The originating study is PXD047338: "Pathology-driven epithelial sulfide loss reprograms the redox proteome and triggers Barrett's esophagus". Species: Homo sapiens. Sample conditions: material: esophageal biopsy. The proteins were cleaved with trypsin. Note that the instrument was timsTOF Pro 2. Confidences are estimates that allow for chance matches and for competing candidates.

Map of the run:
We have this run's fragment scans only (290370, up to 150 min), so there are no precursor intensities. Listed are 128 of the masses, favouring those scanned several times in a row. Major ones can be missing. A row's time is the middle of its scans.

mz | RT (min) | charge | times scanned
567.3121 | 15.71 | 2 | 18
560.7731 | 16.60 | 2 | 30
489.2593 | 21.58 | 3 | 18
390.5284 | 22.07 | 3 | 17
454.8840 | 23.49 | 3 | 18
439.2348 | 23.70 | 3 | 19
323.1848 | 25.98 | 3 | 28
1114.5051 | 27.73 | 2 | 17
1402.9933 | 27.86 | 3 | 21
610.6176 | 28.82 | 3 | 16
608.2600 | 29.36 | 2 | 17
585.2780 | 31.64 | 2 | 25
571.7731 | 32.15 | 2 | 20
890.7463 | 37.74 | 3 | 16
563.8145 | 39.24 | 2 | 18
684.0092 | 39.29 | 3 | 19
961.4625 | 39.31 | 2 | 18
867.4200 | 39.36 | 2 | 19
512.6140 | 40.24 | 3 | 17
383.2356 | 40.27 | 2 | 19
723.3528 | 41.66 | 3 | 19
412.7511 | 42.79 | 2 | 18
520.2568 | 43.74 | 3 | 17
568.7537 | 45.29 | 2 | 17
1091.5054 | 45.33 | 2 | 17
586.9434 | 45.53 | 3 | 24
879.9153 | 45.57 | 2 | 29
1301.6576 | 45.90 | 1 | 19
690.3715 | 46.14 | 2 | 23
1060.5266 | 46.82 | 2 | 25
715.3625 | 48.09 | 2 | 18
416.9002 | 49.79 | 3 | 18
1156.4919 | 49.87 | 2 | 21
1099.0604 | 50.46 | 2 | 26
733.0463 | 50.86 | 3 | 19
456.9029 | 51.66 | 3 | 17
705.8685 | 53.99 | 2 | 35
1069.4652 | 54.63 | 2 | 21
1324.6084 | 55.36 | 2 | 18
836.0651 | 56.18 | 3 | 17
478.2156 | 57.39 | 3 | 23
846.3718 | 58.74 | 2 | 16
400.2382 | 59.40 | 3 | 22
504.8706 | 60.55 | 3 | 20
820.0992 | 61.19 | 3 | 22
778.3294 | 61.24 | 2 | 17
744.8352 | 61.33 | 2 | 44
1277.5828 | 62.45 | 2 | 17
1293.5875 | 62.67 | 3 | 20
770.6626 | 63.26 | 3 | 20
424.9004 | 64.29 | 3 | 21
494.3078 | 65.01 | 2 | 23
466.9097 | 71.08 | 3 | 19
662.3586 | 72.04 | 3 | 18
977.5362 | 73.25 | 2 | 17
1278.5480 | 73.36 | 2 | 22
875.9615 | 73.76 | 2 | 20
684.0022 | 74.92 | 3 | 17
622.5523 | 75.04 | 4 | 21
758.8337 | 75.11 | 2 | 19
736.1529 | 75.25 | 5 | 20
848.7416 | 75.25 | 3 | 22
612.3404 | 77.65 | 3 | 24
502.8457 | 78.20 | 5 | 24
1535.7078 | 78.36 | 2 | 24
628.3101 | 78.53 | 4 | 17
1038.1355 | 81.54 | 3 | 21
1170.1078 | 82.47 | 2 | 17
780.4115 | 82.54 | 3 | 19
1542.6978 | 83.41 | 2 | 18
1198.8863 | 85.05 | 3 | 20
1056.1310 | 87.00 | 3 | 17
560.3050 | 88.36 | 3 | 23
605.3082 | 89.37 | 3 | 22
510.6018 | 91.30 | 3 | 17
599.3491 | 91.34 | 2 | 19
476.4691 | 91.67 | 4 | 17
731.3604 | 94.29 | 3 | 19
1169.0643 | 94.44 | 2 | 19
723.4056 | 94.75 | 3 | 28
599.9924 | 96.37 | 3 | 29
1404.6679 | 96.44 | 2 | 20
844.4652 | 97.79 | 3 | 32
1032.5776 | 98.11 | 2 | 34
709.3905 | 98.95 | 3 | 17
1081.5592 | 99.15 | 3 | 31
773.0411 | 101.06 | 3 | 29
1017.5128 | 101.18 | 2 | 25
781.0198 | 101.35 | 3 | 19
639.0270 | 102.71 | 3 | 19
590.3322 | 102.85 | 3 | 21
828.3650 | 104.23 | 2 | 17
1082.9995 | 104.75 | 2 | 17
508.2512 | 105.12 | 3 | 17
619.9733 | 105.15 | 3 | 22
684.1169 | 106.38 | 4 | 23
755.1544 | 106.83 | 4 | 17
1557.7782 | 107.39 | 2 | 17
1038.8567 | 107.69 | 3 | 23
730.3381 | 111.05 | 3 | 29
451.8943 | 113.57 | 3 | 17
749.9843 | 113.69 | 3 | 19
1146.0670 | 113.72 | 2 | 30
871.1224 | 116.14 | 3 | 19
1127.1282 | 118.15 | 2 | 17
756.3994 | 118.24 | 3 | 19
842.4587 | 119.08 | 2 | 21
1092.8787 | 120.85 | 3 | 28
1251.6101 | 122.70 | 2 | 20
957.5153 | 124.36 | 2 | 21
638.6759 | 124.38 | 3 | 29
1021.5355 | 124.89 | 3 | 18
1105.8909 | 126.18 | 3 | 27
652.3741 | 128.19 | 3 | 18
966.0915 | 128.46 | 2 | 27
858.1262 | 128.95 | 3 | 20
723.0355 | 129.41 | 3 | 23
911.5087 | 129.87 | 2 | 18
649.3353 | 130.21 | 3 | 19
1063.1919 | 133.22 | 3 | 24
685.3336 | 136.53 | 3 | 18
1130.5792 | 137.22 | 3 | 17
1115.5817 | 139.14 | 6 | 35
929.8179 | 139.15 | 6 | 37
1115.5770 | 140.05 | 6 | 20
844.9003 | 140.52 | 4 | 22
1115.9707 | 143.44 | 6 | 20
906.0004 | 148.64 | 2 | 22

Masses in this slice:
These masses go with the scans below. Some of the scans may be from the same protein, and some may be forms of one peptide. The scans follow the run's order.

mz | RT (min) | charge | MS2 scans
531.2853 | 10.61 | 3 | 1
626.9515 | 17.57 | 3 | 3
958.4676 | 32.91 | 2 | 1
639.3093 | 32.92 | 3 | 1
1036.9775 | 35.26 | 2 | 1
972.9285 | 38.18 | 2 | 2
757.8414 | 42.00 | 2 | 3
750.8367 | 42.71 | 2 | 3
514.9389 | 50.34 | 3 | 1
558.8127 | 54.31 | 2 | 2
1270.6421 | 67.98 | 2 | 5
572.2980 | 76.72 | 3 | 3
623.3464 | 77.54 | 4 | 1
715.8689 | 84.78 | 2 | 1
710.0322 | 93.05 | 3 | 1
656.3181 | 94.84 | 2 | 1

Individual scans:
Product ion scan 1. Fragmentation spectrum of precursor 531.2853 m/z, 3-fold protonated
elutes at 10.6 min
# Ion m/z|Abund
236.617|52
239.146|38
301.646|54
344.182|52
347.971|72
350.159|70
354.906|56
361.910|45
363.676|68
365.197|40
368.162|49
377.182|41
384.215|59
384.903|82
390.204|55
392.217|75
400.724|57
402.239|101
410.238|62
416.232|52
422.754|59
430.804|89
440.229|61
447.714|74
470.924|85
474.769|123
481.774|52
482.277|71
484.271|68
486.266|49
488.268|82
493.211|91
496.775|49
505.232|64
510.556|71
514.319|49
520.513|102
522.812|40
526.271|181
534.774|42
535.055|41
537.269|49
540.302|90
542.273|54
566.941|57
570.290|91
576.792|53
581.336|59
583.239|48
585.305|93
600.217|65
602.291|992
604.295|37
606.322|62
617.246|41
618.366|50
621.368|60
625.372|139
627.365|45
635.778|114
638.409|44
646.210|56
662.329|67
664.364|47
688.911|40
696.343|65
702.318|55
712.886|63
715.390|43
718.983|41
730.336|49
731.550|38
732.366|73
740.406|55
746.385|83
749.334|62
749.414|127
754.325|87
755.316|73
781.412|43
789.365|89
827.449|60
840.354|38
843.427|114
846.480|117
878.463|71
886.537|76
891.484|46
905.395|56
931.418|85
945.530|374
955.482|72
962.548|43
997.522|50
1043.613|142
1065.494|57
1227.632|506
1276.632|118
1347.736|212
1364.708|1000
Labelled peaks: {"301.646": "y6(2+)", "365.197": "b3", "390.204": "y4", "505.232": "y5", "602.291": "y6", "732.366": "b6-17", "749.414": "b6", "843.427": "y8", "1227.632": "y11", "1364.708": "y12"}
Call: VQHKQQQLPDGTGR
Confidence: 0.90
Other possibilities: nothing close

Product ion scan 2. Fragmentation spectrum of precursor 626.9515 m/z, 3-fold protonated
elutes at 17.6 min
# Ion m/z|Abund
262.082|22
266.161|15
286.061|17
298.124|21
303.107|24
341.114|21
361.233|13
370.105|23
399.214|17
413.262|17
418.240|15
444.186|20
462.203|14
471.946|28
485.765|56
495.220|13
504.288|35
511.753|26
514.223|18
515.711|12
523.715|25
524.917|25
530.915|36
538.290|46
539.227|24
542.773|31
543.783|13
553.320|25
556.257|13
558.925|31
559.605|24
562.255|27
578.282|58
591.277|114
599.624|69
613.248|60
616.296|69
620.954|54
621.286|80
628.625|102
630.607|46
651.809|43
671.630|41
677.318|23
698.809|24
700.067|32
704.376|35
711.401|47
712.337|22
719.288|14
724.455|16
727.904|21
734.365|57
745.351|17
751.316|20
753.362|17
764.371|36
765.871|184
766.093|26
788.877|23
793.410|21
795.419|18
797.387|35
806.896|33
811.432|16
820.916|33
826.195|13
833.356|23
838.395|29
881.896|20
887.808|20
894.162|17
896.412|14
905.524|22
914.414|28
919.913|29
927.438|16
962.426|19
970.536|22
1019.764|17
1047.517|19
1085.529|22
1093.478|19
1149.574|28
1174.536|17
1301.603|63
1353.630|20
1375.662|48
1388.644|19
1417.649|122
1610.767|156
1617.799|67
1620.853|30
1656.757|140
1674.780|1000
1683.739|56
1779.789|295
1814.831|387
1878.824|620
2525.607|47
Labelled peaks: {"262.082": "b3", "444.186": "b5-18", "462.203": "b5", "542.773": "y9(2+)", "591.277": "y5", "616.296": "y10(2+)", "620.954": "precursor-18(3+)", "621.286": "precursor-17(3+)", "651.809": "y11(2+)", "704.376": "y6", "765.871": "y13(2+)", "1417.649": "y12", "1656.757": "y15-18", "1674.780": "y15"}
Call: GM[Oxidation]GSLDAM[Oxidation]DKHLSSQNR
Confidence: 0.99
Other possibilities: nothing close

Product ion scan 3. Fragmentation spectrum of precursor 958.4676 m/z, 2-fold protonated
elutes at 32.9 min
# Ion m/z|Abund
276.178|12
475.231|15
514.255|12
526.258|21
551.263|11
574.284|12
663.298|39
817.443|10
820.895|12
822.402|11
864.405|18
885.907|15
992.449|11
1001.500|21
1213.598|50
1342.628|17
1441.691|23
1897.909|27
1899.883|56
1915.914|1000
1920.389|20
Labelled peaks: {"526.258": "y4", "574.284": "b6", "663.298": "y5", "820.895": "b16(2+)", "864.405": "y16(2+)", "1213.598": "y11", "1342.628": "y12", "1441.691": "y13", "1915.914": "precursor"}
Call: TSSAQVEGGVHSLHSYEK
Confidence: 0.90
Other possibilities: nothing close

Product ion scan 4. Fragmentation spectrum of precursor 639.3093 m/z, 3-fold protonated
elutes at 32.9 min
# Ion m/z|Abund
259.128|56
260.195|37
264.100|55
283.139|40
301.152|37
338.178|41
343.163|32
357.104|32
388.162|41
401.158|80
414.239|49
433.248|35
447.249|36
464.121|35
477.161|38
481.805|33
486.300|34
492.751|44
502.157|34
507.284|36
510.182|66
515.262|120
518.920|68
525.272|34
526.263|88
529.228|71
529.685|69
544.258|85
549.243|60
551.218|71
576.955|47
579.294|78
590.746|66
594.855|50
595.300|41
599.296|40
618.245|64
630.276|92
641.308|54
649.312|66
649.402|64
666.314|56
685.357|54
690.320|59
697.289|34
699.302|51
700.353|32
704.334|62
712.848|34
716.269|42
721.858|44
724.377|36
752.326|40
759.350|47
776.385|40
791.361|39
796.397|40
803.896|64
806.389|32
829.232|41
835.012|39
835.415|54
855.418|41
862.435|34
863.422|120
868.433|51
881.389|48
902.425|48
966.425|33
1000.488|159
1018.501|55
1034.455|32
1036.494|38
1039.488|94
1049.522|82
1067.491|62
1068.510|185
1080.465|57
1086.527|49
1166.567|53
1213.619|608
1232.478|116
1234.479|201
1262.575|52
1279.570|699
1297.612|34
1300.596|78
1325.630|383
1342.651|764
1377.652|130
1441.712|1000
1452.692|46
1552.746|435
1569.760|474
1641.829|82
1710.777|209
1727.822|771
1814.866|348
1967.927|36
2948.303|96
Same neutral mass as scan 3, at another charge and at about the same time. The peaks in common include scan 3's y11, y12 and y13.
Labelled peaks: {"259.128": "y2-17", "343.163": "internal-VEGG", "388.162": "internal-HSY", "712.848": "y13-17(2+)", "776.385": "y6", "855.418": "y16-18(2+)", "863.422": "y7", "1000.488": "y8", "1213.619": "y11", "1325.630": "y12-17", "1342.651": "y12", "1441.712": "y13", "1552.746": "y14-17", "1569.760": "y14", "1710.777": "y16-17", "1727.822": "y16", "1814.866": "y17"}
Call: TSSAQVEGGVHSLHSYEK
Confidence: 0.95
Other possibilities: nothing close

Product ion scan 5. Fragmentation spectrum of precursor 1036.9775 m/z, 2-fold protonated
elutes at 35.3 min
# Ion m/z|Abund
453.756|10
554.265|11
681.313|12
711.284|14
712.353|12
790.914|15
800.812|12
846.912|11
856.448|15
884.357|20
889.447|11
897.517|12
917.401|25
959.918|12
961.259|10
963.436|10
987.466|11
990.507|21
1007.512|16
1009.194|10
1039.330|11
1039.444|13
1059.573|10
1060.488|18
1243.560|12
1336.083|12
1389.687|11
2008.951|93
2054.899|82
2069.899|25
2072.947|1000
Labelled peaks: {"711.284": "y6", "856.448": "b7", "2072.947": "precursor"}
Call: KINEELESQYQQSM[Oxidation]DSK
Confidence: 0.60
Other possibilities: nothing close

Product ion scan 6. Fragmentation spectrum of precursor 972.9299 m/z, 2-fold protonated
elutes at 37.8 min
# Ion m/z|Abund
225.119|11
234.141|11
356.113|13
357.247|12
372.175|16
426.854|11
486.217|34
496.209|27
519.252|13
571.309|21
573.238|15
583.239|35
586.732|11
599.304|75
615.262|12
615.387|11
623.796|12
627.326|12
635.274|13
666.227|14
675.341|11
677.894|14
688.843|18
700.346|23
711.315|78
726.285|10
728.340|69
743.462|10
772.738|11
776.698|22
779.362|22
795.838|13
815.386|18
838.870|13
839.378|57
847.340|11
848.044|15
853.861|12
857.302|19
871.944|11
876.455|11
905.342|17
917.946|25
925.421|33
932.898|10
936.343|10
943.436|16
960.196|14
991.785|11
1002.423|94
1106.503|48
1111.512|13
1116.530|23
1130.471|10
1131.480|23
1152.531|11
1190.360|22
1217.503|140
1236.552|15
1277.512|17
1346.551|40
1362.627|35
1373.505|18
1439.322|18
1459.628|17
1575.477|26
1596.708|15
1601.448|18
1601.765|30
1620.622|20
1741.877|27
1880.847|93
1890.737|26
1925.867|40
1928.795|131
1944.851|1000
Labelled peaks: {"234.141": "y2", "372.175": "internal-EEL", "486.217": "b4", "496.209": "y4", "571.309": "a5", "583.239": "y5", "599.304": "b5", "700.346": "a6", "711.315": "b6-17", "728.340": "b6", "815.386": "b7", "925.421": "b8-18", "943.436": "b8", "1002.423": "y8", "1106.503": "b9", "1130.471": "y9", "1217.503": "y10", "1346.551": "y11", "1362.627": "b11", "1459.628": "y12", "1596.708": "b13", "1944.851": "precursor"}
Call: INEELESQYQQSM[Oxidation]DSK
Confidence: 0.99
Other possibilities: nothing close

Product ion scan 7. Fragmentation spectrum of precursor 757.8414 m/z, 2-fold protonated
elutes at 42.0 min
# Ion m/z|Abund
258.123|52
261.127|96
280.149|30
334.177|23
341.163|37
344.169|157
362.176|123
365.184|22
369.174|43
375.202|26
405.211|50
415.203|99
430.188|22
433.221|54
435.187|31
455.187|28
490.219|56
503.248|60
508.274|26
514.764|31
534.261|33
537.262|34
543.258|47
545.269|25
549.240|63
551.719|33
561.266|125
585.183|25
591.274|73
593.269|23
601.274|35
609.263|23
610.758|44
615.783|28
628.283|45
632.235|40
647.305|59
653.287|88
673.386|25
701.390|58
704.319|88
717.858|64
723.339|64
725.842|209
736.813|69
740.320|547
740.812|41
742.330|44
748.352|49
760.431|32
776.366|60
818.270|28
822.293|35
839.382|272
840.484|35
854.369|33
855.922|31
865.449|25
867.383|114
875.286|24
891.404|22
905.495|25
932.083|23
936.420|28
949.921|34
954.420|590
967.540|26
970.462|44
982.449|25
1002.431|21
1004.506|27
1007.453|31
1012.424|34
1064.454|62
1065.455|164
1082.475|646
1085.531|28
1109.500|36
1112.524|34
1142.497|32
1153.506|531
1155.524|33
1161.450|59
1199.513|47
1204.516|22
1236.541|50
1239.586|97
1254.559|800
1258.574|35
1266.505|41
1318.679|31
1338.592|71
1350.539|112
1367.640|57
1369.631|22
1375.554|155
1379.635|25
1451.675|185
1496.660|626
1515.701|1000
Labelled peaks: {"261.127": "b2", "334.177": "a3", "344.169": "b3-18", "362.176": "b3", "375.202": "y3", "415.203": "b4-18", "490.219": "y4", "543.258": "b5-18", "561.266": "b5", "653.287": "y5", "725.842": "precursor-64(2+)", "740.320": "y6", "839.382": "y7", "936.420": "y8-18", "954.420": "y8", "1007.453": "b9-18", "1064.454": "y9-18", "1065.455": "y9-17", "1082.475": "y9", "1153.506": "y10", "1236.541": "y11-18", "1254.559": "y11", "1367.640": "y12"}
Call: M[Oxidation]LTAQDVSYDEAR
Confidence: 0.99
Other possibilities: nothing close

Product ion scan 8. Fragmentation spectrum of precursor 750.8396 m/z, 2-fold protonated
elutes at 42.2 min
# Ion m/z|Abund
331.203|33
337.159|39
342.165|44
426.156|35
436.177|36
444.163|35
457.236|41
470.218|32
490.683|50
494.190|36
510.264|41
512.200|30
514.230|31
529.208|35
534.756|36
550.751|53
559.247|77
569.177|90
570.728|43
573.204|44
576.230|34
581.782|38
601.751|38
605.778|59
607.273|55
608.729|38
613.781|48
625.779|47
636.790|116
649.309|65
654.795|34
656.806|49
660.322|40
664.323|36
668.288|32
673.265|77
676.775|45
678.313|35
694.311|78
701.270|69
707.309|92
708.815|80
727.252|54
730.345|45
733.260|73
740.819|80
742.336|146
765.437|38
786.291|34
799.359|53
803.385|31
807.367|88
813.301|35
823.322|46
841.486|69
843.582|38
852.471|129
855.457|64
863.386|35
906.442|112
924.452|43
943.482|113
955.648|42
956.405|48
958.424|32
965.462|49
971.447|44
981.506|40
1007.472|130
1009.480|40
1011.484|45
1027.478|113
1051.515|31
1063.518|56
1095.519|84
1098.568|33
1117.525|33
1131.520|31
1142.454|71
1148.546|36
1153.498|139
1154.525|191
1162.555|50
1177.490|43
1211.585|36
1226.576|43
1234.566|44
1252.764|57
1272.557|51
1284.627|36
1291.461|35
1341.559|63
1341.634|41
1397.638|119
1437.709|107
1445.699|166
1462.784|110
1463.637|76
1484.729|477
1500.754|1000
Labelled peaks: {"457.236": "y4-17", "494.190": "b5", "654.795": "y12-18(2+)", "660.322": "y6", "694.311": "b7", "707.309": "y13(2+)", "742.336": "precursor-17(2+)", "807.367": "y7", "823.322": "b8-18", "906.442": "y8", "943.482": "y9-64", "1007.472": "y9", "1154.525": "y10"}
Call: SSTAM[Oxidation]TVM[Oxidation]ADLGER
Confidence: 0.90
Other possibilities: nothing close

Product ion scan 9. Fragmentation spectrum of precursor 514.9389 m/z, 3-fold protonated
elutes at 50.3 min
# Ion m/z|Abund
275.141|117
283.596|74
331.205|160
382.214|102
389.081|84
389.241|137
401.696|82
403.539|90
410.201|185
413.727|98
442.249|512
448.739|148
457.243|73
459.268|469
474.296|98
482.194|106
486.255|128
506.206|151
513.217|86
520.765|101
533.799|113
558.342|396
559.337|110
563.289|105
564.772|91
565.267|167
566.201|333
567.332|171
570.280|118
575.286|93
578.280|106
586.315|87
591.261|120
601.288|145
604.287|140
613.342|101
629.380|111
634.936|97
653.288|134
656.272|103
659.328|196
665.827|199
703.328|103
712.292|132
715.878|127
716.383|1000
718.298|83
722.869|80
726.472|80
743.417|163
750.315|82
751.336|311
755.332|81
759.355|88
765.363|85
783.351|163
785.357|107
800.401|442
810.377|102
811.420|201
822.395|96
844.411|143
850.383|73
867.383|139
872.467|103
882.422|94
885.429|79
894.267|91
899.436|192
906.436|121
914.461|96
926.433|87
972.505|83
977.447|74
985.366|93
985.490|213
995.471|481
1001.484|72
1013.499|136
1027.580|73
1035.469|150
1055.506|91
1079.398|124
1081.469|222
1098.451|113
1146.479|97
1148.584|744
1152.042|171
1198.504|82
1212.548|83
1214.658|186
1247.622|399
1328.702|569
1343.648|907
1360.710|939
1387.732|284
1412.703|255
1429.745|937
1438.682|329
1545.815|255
Labelled peaks: {"331.205": "y3", "442.249": "y4-17", "459.268": "y4", "520.765": "y9-17(2+)", "558.342": "y5", "629.380": "y6", "743.417": "y7", "800.401": "b6", "914.461": "b7", "985.490": "b8", "1328.702": "y11", "1412.703": "y12-17", "1429.745": "y12"}
Call: LTDRWQNAVQGVR
Confidence: 0.99
Other possibilities: nothing close

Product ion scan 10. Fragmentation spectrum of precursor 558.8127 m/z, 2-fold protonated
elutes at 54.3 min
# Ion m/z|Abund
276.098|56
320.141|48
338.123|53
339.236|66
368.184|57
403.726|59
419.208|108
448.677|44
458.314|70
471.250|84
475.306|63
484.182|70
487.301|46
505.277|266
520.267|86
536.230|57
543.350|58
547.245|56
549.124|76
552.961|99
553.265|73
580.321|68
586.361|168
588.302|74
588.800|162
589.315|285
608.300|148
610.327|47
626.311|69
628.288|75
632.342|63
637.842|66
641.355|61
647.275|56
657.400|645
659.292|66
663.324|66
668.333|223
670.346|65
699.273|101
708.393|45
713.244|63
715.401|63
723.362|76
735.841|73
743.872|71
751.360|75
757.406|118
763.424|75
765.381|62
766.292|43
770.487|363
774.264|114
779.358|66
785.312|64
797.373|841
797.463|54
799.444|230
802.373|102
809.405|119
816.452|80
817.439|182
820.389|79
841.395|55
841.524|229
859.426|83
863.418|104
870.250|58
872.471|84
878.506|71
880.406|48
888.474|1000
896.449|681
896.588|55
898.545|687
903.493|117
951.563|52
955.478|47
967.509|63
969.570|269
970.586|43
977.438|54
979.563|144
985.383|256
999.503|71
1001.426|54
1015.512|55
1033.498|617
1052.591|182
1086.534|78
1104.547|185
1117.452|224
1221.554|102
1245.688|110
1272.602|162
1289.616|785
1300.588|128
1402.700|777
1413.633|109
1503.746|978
Labelled peaks: {"276.098": "b3", "458.314": "y4", "586.361": "y5", "657.400": "y6", "770.487": "y7", "841.524": "y8", "878.506": "b10-64", "898.545": "y9", "969.570": "y10"}
Call: M[Oxidation]AGAIAQGLIR
Confidence: 0.99
Other possibilities: nothing close
Probably co-isolated: GITINAAHVEYSTAAR [z=3] - b7 641.355, y6 668.333, y7 797.373, y8 896.449, y9 1033.498, y12 1289.616, y13 1402.700, y14 1503.746

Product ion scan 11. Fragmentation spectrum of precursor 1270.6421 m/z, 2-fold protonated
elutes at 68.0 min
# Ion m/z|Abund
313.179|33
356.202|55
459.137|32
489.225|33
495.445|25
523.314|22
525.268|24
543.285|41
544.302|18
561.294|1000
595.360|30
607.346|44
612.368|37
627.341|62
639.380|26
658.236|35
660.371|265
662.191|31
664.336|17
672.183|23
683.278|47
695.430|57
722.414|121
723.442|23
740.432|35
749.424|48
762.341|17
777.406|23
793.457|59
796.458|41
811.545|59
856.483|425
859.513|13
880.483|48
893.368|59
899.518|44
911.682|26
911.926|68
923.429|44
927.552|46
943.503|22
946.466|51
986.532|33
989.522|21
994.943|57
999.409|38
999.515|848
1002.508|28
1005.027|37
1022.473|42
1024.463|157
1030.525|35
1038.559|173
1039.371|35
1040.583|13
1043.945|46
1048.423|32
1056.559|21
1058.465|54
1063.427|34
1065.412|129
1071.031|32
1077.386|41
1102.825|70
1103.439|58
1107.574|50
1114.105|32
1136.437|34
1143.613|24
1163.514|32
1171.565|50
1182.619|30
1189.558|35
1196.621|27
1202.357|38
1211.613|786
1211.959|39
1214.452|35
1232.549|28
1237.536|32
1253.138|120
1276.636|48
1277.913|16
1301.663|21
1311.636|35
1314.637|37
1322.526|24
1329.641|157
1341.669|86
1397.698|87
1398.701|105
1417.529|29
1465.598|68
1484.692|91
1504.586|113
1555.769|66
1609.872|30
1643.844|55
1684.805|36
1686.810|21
Labelled peaks: {"543.285": "y5-18", "561.294": "y5", "639.380": "b7", "660.371": "y6", "722.414": "b8-18", "740.432": "b8", "793.457": "b9-18", "856.483": "y8", "880.483": "b10-18", "1038.559": "b12-18", "1056.559": "b12", "1143.613": "b13", "1171.565": "y24(2+)", "1182.619": "b14-18", "1211.613": "y11", "1301.663": "a15", "1311.636": "b15-18", "1329.641": "b15", "1397.698": "y13", "1398.701": "y13 13C", "1555.769": "b17", "1684.805": "b18"}
Call: VVNAAIATASSASGEPEEPVVPSTTR
Confidence: 0.90
Other possibilities: nothing close

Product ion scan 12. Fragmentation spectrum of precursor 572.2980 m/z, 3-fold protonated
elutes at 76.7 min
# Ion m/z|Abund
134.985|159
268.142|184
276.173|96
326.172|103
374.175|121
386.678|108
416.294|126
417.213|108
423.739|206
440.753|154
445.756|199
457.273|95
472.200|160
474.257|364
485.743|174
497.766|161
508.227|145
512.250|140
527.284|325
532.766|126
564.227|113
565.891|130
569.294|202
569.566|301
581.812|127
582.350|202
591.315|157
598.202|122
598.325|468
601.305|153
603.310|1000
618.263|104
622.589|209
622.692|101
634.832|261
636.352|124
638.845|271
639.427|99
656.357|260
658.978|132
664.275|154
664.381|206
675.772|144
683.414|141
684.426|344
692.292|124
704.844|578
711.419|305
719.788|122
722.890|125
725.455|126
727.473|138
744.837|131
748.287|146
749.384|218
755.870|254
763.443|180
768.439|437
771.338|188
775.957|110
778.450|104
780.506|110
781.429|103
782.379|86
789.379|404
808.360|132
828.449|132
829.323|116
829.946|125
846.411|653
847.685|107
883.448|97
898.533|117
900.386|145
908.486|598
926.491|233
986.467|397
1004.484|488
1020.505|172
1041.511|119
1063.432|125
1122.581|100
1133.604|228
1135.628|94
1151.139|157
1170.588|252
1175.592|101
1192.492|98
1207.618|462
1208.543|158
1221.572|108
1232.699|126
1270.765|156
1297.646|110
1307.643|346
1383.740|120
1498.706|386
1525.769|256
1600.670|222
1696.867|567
Labelled peaks: {"268.142": "b2-17", "386.678": "y6-17(2+)", "527.284": "b4", "598.325": "b5", "603.310": "y5", "711.419": "b6", "768.439": "b7", "789.379": "y6", "846.411": "y7", "908.486": "b9-18", "926.491": "b9", "986.467": "y9-18", "1004.484": "y9", "1170.588": "y11-18"}
Call: QRLEALGTGWEELGR
Confidence: 0.98
Other possibilities: nothing close

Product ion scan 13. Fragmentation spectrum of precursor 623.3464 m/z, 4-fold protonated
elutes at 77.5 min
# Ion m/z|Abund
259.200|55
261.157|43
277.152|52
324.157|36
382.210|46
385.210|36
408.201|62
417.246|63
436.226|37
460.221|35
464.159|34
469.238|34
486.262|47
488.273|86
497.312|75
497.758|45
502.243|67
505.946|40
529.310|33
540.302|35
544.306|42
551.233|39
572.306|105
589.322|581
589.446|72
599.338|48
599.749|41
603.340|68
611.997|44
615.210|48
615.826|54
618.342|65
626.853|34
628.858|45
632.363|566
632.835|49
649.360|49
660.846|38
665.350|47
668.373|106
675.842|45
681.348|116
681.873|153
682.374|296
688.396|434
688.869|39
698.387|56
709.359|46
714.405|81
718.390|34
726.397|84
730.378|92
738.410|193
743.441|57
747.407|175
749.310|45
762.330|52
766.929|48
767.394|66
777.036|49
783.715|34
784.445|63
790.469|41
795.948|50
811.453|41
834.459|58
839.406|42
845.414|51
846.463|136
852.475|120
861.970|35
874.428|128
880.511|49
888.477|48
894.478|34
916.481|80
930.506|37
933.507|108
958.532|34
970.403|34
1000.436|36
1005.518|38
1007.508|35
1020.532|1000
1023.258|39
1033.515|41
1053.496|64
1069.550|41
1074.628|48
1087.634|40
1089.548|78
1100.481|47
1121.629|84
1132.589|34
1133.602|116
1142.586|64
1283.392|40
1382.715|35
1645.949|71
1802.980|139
Labelled peaks: {"277.152": "b2", "417.246": "y4", "488.273": "y5", "572.306": "y6-17", "589.322": "y6", "668.373": "b18(3+)", "681.873": "b11(2+)", "688.396": "y7", "738.410": "b12(2+)", "766.929": "b13(2+)", "852.475": "b15(2+)", "958.532": "y10", "1005.518": "b8-17", "1802.980": "b16"}
Call: YIKDKYPNLQVIGGNVVTAAQAK
Confidence: 0.90
Other possibilities: nothing close

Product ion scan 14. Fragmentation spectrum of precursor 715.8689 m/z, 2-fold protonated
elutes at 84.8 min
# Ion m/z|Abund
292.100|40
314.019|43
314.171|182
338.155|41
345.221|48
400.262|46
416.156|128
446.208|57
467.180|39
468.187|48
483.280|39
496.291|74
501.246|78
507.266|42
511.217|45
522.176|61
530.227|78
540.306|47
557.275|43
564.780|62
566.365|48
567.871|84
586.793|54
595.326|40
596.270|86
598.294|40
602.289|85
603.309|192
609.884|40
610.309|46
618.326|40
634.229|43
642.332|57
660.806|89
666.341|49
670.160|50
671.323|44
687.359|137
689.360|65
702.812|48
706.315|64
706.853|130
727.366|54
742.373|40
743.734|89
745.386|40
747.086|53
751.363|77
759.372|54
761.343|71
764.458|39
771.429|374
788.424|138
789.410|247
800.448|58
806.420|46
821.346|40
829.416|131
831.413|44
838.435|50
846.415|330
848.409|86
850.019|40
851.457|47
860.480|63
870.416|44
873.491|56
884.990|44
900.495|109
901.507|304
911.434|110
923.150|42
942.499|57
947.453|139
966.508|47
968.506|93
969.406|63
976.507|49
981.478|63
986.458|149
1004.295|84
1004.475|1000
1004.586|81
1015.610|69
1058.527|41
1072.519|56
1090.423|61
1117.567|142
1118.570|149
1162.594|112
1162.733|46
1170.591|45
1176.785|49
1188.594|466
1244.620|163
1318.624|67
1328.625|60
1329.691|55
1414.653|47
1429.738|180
Compared with scan 12, the neutral mass is about 284.15 Da lighter. Shared peaks include scan 12's y5, y7 and y9. Shifted by that mass: scan 12's b5 to 314.171 (b3 here).
Labelled peaks: {"314.171": "b3", "345.221": "y3", "603.309": "y5", "706.853": "precursor-18(2+)", "846.415": "y7", "947.453": "y8", "986.458": "y9-18", "1004.475": "y9", "1117.567": "y10", "1118.570": "y10 13C", "1170.591": "y11-18", "1188.594": "y11"}
Call: LEALGTGWEELGR
Confidence: 0.99
Other possibilities: nothing close

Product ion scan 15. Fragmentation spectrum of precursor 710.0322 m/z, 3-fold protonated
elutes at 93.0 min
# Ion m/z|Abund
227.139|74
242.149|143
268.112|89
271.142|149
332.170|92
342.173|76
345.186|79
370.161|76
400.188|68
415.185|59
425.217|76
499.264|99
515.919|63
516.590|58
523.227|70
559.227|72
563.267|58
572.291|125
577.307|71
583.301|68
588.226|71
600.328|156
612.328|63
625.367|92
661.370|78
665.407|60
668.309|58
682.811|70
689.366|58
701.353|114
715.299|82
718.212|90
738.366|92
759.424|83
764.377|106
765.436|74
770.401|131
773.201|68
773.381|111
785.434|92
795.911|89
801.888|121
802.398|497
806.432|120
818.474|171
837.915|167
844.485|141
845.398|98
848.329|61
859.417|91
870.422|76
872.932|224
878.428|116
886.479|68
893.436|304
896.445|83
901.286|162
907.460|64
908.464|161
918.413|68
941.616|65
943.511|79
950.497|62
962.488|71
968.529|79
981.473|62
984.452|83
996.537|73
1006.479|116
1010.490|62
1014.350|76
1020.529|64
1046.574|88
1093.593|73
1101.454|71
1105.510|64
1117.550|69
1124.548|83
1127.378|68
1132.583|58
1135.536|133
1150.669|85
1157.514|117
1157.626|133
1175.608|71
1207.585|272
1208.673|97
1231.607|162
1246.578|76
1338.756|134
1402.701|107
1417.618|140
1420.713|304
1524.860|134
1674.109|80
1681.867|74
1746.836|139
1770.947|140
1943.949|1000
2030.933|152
Labelled peaks: {"242.149": "b3", "764.377": "y12-18(2+)", "773.381": "y12(2+)", "801.888": "y13(2+)", "872.932": "y15(2+)", "893.436": "y6", "908.464": "y16(2+)", "1020.529": "y19-17(2+)", "1117.550": "y8-18", "1135.536": "y8", "1943.949": "y18"}
Call: ALGAAAAGPELAELQEM[Oxidation]WKR
Confidence: 0.90
Other possibilities: nothing close

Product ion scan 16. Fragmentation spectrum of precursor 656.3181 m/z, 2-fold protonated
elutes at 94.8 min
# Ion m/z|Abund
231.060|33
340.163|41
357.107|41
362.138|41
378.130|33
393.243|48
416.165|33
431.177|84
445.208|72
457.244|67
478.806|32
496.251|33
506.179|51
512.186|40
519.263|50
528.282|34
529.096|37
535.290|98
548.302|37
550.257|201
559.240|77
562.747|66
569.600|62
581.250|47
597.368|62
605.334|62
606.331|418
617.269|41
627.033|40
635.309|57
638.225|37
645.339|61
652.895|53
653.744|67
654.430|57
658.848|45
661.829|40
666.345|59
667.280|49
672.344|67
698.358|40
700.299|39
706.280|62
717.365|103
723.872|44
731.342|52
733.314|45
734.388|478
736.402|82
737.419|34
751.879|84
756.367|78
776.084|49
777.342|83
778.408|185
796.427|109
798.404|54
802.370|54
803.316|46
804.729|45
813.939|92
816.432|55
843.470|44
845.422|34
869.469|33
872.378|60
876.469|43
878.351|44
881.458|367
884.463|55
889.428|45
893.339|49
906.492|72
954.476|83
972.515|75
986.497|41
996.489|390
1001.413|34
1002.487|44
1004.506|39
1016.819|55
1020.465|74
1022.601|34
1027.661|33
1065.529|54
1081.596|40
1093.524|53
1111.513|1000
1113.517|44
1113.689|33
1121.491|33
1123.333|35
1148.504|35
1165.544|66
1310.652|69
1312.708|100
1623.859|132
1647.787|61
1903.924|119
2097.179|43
Labelled peaks: {"378.130": "internal-DDF", "431.177": "b4", "535.290": "y4", "606.331": "y5", "717.365": "y6-17", "734.388": "y6", "777.342": "b7", "881.458": "y7", "996.489": "y8", "1093.524": "y9-18", "1111.513": "y9"}
Call: SLDDFQAW[Trp->Kynurenin]LGR
Confidence: 0.85
Other possibilities: nothing close

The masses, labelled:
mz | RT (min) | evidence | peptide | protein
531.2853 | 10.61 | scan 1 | VQHKQQQLPDGTGR | SPTBN2
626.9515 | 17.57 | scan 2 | GM[Oxidation]GSLDAM[Oxidation]DKHLSSQNR | IMPDH2
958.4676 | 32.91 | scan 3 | TSSAQVEGGVHSLHSYEK | IMPDH2
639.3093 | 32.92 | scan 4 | TSSAQVEGGVHSLHSYEK | IMPDH2
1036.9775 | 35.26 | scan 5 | KINEELESQYQQSM[Oxidation]DSK (uncertain) | SMAP, if the peptide is right
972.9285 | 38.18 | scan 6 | INEELESQYQQSM[Oxidation]DSK | SMAP
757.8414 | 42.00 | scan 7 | M[Oxidation]LTAQDVSYDEAR | SPTBN2
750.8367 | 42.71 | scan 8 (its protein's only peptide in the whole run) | SSTAM[Oxidation]TVM[Oxidation]ADLGER | AGPAT2 (rests on one peptide)
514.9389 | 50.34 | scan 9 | LTDRWQNAVQGVR | SYNE2
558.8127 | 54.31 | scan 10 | M[Oxidation]AGAIAQGLIR | PYCR3
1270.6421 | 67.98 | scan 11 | VVNAAIATASSASGEPEEPVVPSTTR | SPTBN2
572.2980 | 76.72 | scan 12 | QRLEALGTGWEELGR | SPTBN2
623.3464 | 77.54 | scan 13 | YIKDKYPNLQVIGGNVVTAAQAK | IMPDH2
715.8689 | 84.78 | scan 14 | LEALGTGWEELGR | SPTBN2
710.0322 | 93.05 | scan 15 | ALGAAAAGPELAELQEM[Oxidation]WKR | SPTBN2
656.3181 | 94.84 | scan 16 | SLDDFQAW[Trp->Kynurenin]LGR | SPTBN2

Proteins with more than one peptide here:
- Scans 1, 7, 11, 12, 14, 15 and 16: 7 peptides of Spectrin beta chain, non-erythrocytic 2 (SPTBN2, O15020). These scans cover residues 1073-1083, 1145-1159, 1298-1310, 1553-1572, 1817-1830 and 2322-2347 of its 2390 residues.
- Scans 2, 3, 4 and 13: 3 peptides of Inosine-5'-monophosphate dehydrogenase 2 (IMPDH2, P12268). These scans cover residues 289-311, 413-429 and 494-511 of its 514 residues.